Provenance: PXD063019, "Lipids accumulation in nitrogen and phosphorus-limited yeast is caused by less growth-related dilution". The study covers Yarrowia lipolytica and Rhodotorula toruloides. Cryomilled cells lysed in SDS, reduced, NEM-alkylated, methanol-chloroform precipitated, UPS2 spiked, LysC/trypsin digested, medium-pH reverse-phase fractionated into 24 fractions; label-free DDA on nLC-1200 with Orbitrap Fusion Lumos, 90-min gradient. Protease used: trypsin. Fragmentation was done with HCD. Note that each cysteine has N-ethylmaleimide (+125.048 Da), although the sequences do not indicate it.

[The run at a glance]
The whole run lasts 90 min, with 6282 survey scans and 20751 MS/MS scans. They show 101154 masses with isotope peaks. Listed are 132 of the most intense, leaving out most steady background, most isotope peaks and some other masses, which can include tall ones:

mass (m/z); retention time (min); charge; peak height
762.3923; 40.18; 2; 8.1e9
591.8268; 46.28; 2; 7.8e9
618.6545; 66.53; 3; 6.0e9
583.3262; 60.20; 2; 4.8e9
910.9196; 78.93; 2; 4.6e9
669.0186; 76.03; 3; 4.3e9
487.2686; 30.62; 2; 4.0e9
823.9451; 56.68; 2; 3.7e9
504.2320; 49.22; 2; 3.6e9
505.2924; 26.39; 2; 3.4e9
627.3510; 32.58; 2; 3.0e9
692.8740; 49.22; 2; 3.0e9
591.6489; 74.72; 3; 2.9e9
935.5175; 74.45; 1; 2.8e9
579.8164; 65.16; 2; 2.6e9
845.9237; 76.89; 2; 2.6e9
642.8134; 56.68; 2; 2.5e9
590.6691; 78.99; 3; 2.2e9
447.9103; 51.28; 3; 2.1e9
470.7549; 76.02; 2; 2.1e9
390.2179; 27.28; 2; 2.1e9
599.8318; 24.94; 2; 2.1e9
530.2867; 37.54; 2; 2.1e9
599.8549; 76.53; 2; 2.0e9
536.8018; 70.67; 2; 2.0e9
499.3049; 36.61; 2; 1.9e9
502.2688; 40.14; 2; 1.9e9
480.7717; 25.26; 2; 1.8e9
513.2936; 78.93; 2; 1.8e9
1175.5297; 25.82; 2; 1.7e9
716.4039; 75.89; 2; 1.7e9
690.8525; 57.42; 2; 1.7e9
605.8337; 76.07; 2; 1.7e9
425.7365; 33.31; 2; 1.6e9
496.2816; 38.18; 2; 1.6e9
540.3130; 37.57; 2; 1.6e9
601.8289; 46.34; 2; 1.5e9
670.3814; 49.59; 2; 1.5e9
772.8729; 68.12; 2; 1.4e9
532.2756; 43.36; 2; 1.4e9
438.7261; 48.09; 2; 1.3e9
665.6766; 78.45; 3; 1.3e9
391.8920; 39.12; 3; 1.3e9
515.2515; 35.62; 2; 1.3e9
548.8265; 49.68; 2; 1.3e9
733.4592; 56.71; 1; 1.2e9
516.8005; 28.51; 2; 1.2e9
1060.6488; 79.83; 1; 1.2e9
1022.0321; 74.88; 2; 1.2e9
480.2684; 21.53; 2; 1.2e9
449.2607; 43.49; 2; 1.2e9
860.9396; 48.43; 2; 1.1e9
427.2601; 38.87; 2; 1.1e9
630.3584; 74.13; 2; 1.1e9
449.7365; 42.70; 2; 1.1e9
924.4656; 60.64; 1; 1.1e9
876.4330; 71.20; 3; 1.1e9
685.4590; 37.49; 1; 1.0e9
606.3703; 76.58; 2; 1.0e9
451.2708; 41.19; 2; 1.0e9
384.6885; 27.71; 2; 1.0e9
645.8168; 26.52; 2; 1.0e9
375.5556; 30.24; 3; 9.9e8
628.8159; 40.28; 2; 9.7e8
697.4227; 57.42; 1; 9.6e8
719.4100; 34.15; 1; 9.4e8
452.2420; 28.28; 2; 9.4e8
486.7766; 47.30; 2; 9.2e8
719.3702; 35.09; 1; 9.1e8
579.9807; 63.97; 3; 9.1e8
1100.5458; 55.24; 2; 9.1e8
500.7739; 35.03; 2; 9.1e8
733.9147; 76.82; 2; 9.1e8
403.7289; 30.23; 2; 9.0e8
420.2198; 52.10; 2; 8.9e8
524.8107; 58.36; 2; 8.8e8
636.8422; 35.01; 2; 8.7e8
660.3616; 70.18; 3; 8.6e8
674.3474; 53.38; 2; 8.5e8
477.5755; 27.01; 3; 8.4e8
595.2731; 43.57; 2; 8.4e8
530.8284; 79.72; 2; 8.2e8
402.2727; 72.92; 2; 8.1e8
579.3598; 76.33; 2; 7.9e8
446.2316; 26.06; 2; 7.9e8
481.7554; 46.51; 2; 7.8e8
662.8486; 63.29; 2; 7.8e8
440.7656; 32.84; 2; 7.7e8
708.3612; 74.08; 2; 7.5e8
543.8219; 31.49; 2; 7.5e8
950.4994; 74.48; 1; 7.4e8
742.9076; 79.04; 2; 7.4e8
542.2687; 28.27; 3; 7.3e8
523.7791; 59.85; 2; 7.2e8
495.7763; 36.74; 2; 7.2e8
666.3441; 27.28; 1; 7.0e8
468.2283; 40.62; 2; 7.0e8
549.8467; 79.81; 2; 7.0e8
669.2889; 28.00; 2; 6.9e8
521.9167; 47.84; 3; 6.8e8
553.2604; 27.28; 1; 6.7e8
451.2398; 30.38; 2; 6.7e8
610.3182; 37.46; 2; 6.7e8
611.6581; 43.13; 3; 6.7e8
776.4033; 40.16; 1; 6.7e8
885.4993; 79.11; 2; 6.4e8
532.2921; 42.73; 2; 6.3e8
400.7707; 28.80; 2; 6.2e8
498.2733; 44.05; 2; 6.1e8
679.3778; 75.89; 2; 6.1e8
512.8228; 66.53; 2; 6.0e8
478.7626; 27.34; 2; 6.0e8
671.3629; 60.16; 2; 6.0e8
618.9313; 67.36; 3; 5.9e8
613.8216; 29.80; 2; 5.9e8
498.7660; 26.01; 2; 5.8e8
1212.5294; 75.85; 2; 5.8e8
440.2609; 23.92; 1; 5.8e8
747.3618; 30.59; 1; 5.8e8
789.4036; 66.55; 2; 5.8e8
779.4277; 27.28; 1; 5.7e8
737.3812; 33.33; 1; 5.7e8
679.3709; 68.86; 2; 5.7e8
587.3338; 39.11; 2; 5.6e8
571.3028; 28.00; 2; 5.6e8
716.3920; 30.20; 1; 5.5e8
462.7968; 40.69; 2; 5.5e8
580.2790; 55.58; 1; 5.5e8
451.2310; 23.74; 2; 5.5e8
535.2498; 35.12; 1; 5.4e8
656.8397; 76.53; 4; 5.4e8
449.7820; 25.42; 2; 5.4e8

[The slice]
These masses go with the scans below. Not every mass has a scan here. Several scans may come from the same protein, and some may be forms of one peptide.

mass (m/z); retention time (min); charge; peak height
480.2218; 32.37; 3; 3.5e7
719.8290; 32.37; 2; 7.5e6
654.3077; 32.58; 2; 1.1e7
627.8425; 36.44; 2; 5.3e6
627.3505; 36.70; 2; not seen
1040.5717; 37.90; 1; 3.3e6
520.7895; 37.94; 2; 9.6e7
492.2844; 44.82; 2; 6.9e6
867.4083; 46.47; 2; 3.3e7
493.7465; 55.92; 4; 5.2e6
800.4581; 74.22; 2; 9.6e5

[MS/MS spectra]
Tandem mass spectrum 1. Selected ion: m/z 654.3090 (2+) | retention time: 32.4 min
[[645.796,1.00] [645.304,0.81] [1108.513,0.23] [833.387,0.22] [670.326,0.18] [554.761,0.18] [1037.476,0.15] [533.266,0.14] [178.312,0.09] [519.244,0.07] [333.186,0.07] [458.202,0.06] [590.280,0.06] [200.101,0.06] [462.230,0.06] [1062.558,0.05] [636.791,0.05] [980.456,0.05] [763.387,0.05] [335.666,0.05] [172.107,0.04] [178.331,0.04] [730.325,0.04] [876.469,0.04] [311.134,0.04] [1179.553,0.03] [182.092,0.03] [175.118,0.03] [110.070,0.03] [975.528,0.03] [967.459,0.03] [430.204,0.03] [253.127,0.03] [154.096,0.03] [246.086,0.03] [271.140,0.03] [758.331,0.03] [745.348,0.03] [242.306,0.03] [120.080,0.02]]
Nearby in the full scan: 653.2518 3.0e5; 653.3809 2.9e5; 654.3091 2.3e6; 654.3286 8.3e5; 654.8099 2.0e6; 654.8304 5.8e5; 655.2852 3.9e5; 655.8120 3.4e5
Identified fragments: 175.118 -> y1 +R; 333.186 -> y3 +GT; 462.230 -> y4 +E; 533.266 -> y5 +A; 670.326 -> y6 +H; 335.666 -> y6++; 833.387 -> y7 +Y; 980.456 -> y8 +F; 1037.476 -> y9 +G; 519.244 -> y9++; 1108.513 -> y10 +A; 554.761 -> y10++; 1179.553 -> y11 +A; 590.280 -> y11++; 200.101 -> b2 +QA; 271.140 -> b3 +A; 182.092 -> b2-H2O; 253.127 -> b3-H2O; 311.134 -> b4-NH3; 458.202 -> b5-NH3; 758.331 -> b7-NH3; 172.107 -> a2; 645.304 -> p-H2O++; 645.796 -> p-NH3++; 110.070 -> immonium H; 120.080 -> immonium F
ID: QAAGFYHAEGTR, high
Protein: 4-aminobutyrate aminotransferase (FGENESH: predicted gene_8.189, A0A0K3CHQ2)

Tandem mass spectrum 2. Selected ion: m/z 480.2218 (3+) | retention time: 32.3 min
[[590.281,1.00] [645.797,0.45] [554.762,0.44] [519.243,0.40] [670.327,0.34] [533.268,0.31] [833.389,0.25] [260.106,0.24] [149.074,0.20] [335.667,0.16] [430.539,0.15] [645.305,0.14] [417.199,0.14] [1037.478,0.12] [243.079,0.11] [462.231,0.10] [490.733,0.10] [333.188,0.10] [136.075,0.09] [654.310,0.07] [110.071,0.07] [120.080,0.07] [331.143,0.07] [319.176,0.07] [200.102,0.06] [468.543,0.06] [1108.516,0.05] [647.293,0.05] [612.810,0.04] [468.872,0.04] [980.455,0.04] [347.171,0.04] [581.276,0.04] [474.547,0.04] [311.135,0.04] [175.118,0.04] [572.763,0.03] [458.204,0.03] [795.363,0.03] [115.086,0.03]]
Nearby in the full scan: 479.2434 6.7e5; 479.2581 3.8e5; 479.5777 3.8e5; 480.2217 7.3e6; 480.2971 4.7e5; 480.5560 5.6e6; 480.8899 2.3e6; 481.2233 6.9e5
Relative to scan 1, this peptide measures about 131.04 Da heavier. The peaks in common include scan 1's y6++, y7, y8, y9, y9++, y10, y10++ and y11++. Shifted by that mass: scan 1's b2 to 331.143 (b3 here).
Identified fragments: 175.118 -> y1 +R; 333.188 -> y3 +GT; 462.231 -> y4 +E; 533.268 -> y5 +A; 670.327 -> y6 +H; 335.667 -> y6++; 833.389 -> y7 +Y; 417.199 -> y7++; 980.455 -> y8 +F; 490.733 -> y8++; 1037.478 -> y9 +G; 519.243 -> y9++; 1108.516 -> y10 +A; 554.762 -> y10++; 590.281 -> y11++ +A; 654.310 -> y12++ +Q; 260.106 -> b2 +MQ; 331.143 -> b3 +A; 581.276 -> y11-H2O++; 645.305 -> y12-H2O++; 645.797 -> y12-NH3++; 243.079 -> b2-NH3; 474.547 -> p-NH3+++; 200.102 -> QA internal; 347.171 -> AAGF internal; 110.071 -> immonium H; 120.080 -> immonium F; 136.075 -> immonium Y
ID: MQAAGFYHAEGTR, high
Protein: 4-aminobutyrate aminotransferase (FGENESH: predicted gene_8.189, A0A0K3CHQ2)

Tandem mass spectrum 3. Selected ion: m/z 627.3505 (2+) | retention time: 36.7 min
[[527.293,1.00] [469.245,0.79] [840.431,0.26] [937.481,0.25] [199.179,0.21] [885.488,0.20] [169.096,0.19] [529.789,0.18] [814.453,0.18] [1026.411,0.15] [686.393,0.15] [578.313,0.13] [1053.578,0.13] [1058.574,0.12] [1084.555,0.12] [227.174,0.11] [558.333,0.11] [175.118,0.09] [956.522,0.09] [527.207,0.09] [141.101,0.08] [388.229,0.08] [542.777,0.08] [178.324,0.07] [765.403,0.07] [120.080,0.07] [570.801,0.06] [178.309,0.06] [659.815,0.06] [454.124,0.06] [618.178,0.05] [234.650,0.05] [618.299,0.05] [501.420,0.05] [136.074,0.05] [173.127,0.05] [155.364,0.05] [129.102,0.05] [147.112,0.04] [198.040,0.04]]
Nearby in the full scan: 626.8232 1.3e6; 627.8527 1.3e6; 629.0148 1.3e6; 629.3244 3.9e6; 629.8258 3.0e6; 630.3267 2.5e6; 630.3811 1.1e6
Identified fragments: 175.118 -> y1 +R; 388.229 -> y4 +AAA; 558.333 -> y6 +AV; 686.393 -> y7 +Q; 814.453 -> y8 +Q; 885.488 -> y9 +A; 956.522 -> y10 +A; 1053.578 -> y11 +P; 527.293 -> y11++; 570.801 -> y12++ +S; 173.127 -> a2
ID: ISPAAQQAVAAAR, high
Protein: 40S ribosomal protein S26 (FGENESH: predicted gene_6.258, A0A0K3CG32)

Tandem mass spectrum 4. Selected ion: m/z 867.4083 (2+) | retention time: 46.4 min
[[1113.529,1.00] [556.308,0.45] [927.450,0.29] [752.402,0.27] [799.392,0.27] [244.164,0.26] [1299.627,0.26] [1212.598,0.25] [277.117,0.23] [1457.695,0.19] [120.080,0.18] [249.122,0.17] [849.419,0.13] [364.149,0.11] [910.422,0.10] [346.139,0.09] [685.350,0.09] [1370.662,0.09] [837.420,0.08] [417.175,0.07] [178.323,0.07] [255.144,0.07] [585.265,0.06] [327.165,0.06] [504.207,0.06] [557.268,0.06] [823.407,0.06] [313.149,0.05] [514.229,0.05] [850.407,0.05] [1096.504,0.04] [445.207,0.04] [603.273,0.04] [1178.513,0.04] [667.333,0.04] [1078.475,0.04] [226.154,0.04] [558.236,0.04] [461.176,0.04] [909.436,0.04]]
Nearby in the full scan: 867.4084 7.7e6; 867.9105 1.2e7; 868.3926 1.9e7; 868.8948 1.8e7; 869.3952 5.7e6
Identified fragments: 244.164 -> y2 +PK; 556.308 -> y5 +PSQ; 685.350 -> y6 +E; 799.392 -> y7 +N; 927.450 -> y8 +Q; 1113.529 -> y9 +W; 557.268 -> y9++; 1212.598 -> y10 +V; 1299.627 -> y11 +S; 1370.662 -> y12 +A; 1457.695 -> y13 +S; 277.117 -> b2 +FE; 364.149 -> b3 +S; 1178.513 -> b10; 226.154 -> y2-H2O; 667.333 -> y6-H2O; 909.436 -> y8-H2O; 910.422 -> y8-NH3; 1096.504 -> y9-NH3; 346.139 -> b3-H2O; 417.175 -> b4-H2O; 504.207 -> b5-H2O; 603.273 -> b6-H2O; 249.122 -> a2; 313.149 -> PSQ internal; 120.080 -> immonium F
ID: FESASVWQNEPSQPK, high
Protein: 4-aminobutyrate aminotransferase (FGENESH: predicted gene_8.189, A0A0K3CHQ2)

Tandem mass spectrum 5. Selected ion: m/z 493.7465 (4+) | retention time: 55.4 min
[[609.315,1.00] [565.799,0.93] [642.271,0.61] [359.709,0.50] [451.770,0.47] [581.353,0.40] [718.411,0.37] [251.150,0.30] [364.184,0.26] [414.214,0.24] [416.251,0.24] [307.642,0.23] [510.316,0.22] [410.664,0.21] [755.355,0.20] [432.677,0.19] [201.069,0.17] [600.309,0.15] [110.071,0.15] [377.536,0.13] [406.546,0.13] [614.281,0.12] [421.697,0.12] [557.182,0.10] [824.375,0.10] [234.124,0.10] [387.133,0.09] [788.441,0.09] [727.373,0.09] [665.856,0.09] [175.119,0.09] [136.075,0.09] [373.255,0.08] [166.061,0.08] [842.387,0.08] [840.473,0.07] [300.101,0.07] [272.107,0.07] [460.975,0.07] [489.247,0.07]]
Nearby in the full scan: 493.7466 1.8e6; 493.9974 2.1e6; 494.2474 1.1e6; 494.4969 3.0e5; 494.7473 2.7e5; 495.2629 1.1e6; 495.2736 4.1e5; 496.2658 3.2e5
Identified fragments: 175.119 -> y1 +R; 373.255 -> y3 +VV; 510.316 -> y4 +H; 581.353 -> y5 +A; 718.411 -> y6 +H; 359.709 -> y6++; 416.251 -> y7++ +I; 451.770 -> y8++ +A; 565.799 -> y9++ +C; 377.536 -> y9+++; 609.315 -> y10++ +S; 406.546 -> y10+++; 665.856 -> y11++ +I; 251.150 -> b2 +IH; 414.214 -> b3 +Y; 642.271 -> b4 +C; 755.355 -> b5 +I; 842.387 -> b6 +S; 421.697 -> b6++; 600.309 -> y10-H2O++; 824.375 -> b6-H2O; 489.247 -> p-H2O++++; 272.107 -> CA-CO internal; 300.101 -> CA internal; 387.133 -> SCA internal; 110.071 -> immonium H; 136.075 -> immonium Y
ID: IHYCISCAIHAHVVR, high
Protein: 40S ribosomal protein S26 (FGENESH: predicted gene_6.258, A0A0K3CG32)

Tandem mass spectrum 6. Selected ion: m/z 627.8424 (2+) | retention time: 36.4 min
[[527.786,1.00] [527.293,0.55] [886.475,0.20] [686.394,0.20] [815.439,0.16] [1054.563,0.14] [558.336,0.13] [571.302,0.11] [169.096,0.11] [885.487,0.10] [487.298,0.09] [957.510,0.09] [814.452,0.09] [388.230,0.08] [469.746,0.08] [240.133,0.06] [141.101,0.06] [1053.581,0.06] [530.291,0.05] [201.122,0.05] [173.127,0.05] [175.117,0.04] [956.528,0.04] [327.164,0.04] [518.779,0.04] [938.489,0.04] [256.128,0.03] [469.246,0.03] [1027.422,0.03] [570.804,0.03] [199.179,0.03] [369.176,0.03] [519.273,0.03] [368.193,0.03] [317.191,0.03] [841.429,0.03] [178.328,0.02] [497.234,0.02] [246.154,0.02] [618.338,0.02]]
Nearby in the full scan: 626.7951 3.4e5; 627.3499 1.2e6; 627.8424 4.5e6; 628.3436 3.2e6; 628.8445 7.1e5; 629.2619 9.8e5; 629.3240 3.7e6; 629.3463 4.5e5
Against scan 3, this peptide measures about 0.98 Da heavier. The peaks in common include that scan's y1, y4, y6 and y7. Shifted by that mass, divided by the ion's charge: scan 3's y8 to 815.439, y9 to 886.475, y10 to 957.510, y11 to 1054.563, y11++ to 527.786.
Identified fragments: 175.117 -> y1 +R; 246.154 -> y2 +A; 317.191 -> y3 +A; 388.230 -> y4 +A; 487.298 -> y5 +V; 558.336 -> y6 +A; 686.394 -> y7 +Q; 815.439 -> y8 +Q[+0.9840]; 886.475 -> y9 +A; 957.510 -> y10 +A; 1054.563 -> y11 +P; 527.786 -> y11++; 571.302 -> y12++ +S; 201.122 -> b2 +IS; 938.489 -> b10; 519.273 -> y11-NH3++; 173.127 -> a2; 141.101 -> PA-CO internal; 169.096 -> PA internal; 240.133 -> PAA internal; 256.128 -> SPA internal; 327.164 -> SPAA internal; 369.176 -> PAAQ[+0.9840] internal; 497.234 -> PAAQ[+0.9840]Q internal
ID: ISPAAQ[+0.9840]QAVAAAR, high
Protein: 40S ribosomal protein S26 (FGENESH: predicted gene_6.258, A0A0K3CG32)

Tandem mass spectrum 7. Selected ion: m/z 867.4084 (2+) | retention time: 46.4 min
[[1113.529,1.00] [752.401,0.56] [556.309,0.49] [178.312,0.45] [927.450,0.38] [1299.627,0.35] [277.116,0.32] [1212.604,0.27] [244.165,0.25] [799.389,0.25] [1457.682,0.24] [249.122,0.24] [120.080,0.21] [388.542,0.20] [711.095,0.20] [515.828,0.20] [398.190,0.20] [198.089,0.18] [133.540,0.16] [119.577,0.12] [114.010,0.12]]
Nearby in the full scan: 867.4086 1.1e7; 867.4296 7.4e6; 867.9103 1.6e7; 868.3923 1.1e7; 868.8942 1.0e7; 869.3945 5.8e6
The same precursor as scan 4 and at about the same time. The peaks in common include scan 4's y2, y5, y7, y8, y9, y10, y11 and y13.
Identified fragments: 244.165 -> y2 +PK; 556.309 -> y5 +PSQ; 799.389 -> y7 +NE; 927.450 -> y8 +Q; 1113.529 -> y9 +W; 1212.604 -> y10 +V; 1299.627 -> y11 +S; 1457.682 -> y13 +SA; 277.116 -> b2 +FE; 249.122 -> a2; 120.080 -> immonium F
ID: FESASVWQNEPSQPK, high
Protein: 4-aminobutyrate aminotransferase (FGENESH: predicted gene_8.189, A0A0K3CHQ2)

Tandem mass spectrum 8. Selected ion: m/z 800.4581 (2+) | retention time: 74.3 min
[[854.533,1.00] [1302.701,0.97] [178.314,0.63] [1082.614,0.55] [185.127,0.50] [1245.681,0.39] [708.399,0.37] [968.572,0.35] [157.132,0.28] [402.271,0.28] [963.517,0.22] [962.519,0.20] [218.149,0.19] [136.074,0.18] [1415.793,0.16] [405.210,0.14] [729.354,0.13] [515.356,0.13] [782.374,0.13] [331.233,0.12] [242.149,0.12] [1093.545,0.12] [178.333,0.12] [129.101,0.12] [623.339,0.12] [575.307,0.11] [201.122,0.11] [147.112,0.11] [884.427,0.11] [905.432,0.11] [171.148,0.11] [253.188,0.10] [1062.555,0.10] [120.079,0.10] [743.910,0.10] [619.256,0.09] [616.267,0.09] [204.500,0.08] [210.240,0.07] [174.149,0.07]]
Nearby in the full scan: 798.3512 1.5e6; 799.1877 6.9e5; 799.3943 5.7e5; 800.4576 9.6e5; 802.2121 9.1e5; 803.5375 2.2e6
Identified fragments: 147.112 -> y1 +K; 218.149 -> y2 +A; 331.233 -> y3 +L; 402.271 -> y4 +A; 515.356 -> y5 +I; 854.533 -> y8 +PEL; 968.572 -> y9 +N; 1082.614 -> y10 +N; 1245.681 -> y11 +Y; 623.339 -> y11++; 1302.701 -> y12 +G; 1415.793 -> y13 +I; 708.399 -> y13++; 743.910 -> y14++ +A; 185.127 -> b2 +IA; 129.101 -> y1-H2O; 201.122 -> y2-NH3; 729.354 -> b7-NH3; 157.132 -> a2; 242.149 -> AIG internal; 405.210 -> AIGY internal; 136.074 -> immonium Y
ID: IAIGYNNPELIALAK, low or IAIGYNNPELLALAK, low
These differ only by I and L, which have the same mass.
Protein: 4-aminobutyrate aminotransferase (FGENESH: predicted gene_8.189, A0A0K3CHQ2)

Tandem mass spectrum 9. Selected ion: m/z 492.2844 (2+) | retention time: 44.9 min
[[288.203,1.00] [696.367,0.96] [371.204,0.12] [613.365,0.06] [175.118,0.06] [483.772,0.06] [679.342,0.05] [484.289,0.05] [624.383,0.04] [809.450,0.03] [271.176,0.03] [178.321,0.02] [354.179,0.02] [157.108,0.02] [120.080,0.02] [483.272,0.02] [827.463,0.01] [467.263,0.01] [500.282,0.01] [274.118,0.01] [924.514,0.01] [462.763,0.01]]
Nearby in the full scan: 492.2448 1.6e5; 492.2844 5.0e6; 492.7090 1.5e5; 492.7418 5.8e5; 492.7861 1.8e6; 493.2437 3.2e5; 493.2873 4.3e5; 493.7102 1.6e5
Identified fragments: 175.118 -> y1 +R; 288.203 -> y2 +L; 500.282 -> y4 +PD; 613.365 -> y5 +I; 827.463 -> y7 +VD; 371.204 -> b3 +RVD; 484.289 -> b4 +I; 696.367 -> b6 +PD; 809.450 -> b7 +L; 157.108 -> y1-H2O; 271.176 -> y2-NH3; 354.179 -> b3-NH3; 467.263 -> b4-NH3; 679.342 -> b6-NH3; 483.772 -> p-NH3++
ID: RVDIPDLR, high
Protein: BY PROTMAP: gi|472586593|gb|EMS24112.1| RecQ family helicase MusN [Rhodosporidium toruloides NP11] gi|647397998|emb|CDR41526.1| RHTO0S06e02674g1_1 [Rhodosporidium toruloides] (FGENESH: predicted gene_2.114, A0A0K3C5W2)

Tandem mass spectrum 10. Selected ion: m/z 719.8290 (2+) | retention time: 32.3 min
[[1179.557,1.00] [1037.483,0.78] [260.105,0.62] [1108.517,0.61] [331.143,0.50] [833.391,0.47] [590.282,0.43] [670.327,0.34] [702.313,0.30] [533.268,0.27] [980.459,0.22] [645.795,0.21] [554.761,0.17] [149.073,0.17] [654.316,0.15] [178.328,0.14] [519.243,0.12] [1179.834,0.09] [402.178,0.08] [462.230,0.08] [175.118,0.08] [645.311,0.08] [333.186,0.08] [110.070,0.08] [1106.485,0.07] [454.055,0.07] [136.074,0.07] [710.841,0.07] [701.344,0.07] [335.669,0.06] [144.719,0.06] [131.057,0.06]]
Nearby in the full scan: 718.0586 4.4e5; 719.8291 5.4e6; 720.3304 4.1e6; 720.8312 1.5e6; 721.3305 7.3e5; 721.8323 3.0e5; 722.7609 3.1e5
The same neutral mass as scan 2, at another charge and at about the same time. Shared peaks include that scan's y7, y8, y9, y9++, y10, y10++, y11++ and y12++.
Identified fragments: 175.118 -> y1 +R; 333.186 -> y3 +GT; 462.230 -> y4 +E; 533.268 -> y5 +A; 670.327 -> y6 +H; 335.669 -> y6++; 833.391 -> y7 +Y; 980.459 -> y8 +F; 1037.483 -> y9 +G; 519.243 -> y9++; 1108.517 -> y10 +A; 554.761 -> y10++; 1179.557 -> y11 +A; 590.282 -> y11++; 654.316 -> y12++ +Q; 260.105 -> b2 +MQ; 331.143 -> b3 +A; 402.178 -> b4 +A; 1106.485 -> b10; 645.311 -> y12-H2O++; 645.795 -> y12-NH3++; 110.070 -> immonium H; 136.074 -> immonium Y
ID: MQAAGFYHAEGTR, high
Protein: 4-aminobutyrate aminotransferase (FGENESH: predicted gene_8.189, A0A0K3CHQ2)

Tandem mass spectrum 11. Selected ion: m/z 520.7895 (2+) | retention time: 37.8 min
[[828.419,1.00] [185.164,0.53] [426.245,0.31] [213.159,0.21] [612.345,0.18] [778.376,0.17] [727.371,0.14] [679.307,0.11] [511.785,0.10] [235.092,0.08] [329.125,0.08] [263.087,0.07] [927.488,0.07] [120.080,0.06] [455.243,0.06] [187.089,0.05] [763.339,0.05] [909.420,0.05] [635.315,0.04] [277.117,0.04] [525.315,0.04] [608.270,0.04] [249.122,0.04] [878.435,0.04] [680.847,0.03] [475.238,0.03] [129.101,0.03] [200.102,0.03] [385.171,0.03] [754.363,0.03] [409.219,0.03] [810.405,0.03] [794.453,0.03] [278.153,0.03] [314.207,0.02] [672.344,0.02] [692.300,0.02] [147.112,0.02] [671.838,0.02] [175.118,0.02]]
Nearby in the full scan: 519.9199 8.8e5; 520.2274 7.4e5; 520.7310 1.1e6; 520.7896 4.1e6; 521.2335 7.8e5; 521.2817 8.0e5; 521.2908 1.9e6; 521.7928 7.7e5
Identified fragments: 175.118 -> y1 +R; 426.245 -> y4 +PGP; 525.315 -> y5 +V; 612.345 -> y6 +S; 727.371 -> y7 +D; 828.419 -> y8 +T; 927.488 -> y9 +V; 213.159 -> b2 +LV; 314.207 -> b3 +T; 409.219 -> y4-NH3; 810.405 -> y8-H2O; 455.243 -> y9-H2O++; 185.164 -> a2; 511.785 -> p-H2O++
ID: LVTDSVPGPR, high
Protein: 4-aminobutyrate aminotransferase (FGENESH: predicted gene_8.189, A0A0K3CHQ2)
Probably mixed in: MMVAMDSGAK, charge 2, m/z 520.73; its peaks: 147.112 -> y1; 263.087 -> b2; 608.270 -> y6; 679.307 -> y7; 778.376 -> y8; 909.420 -> y9

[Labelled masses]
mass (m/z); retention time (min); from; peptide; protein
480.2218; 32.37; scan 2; MQAAGFYHAEGTR; 4-aminobutyrate aminotransferase (A0A0K3CHQ2)
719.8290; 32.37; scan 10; MQAAGFYHAEGTR; 4-aminobutyrate aminotransferase (A0A0K3CHQ2)
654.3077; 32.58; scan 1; QAAGFYHAEGTR; 4-aminobutyrate aminotransferase (A0A0K3CHQ2)
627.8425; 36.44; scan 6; ISPAAQ[+0.9840]QAVAAAR; 40S ribosomal protein S26 (A0A0K3CG32)
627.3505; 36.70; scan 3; ISPAAQQAVAAAR; 40S ribosomal protein S26 (A0A0K3CG32)
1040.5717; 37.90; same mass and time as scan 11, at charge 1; LVTDSVPGPR; 4-aminobutyrate aminotransferase (A0A0K3CHQ2)
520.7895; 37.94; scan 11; LVTDSVPGPR; 4-aminobutyrate aminotransferase (A0A0K3CHQ2)
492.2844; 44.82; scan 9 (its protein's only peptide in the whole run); RVDIPDLR; BY PROTMAP: gi|472586593|gb|EMS24112.1| RecQ family helicase MusN [Rhodosporidium toruloides NP11] gi|647397998|emb|CDR41526.1| RHTO0S06e02674g1_1 [Rhodosporidium toruloides] (A0A0K3C5W2) (rests on one peptide)
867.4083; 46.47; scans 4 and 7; FESASVWQNEPSQPK; 4-aminobutyrate aminotransferase (A0A0K3CHQ2)
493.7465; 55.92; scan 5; IHYCISCAIHAHVVR; 40S ribosomal protein S26 (A0A0K3CG32)
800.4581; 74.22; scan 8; IAIGYNNPELIALAK (I or L uncertain); 4-aminobutyrate aminotransferase (A0A0K3CHQ2)

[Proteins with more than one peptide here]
- Scans 1, 2, 4, 7, 8, 10 and 11: 5 peptides of 4-aminobutyrate aminotransferase (FGENESH: predicted gene_8.189, A0A0K3CHQ2). These scans cover residues 32-56, 105-119 and 366-378 of its 509 residues.
- Scans 3, 5 and 6: 2 peptides of 40S ribosomal protein S26 (FGENESH: predicted gene_6.258, A0A0K3CG32). These scans cover residues 112-126 and 151-163 of its 164 residues.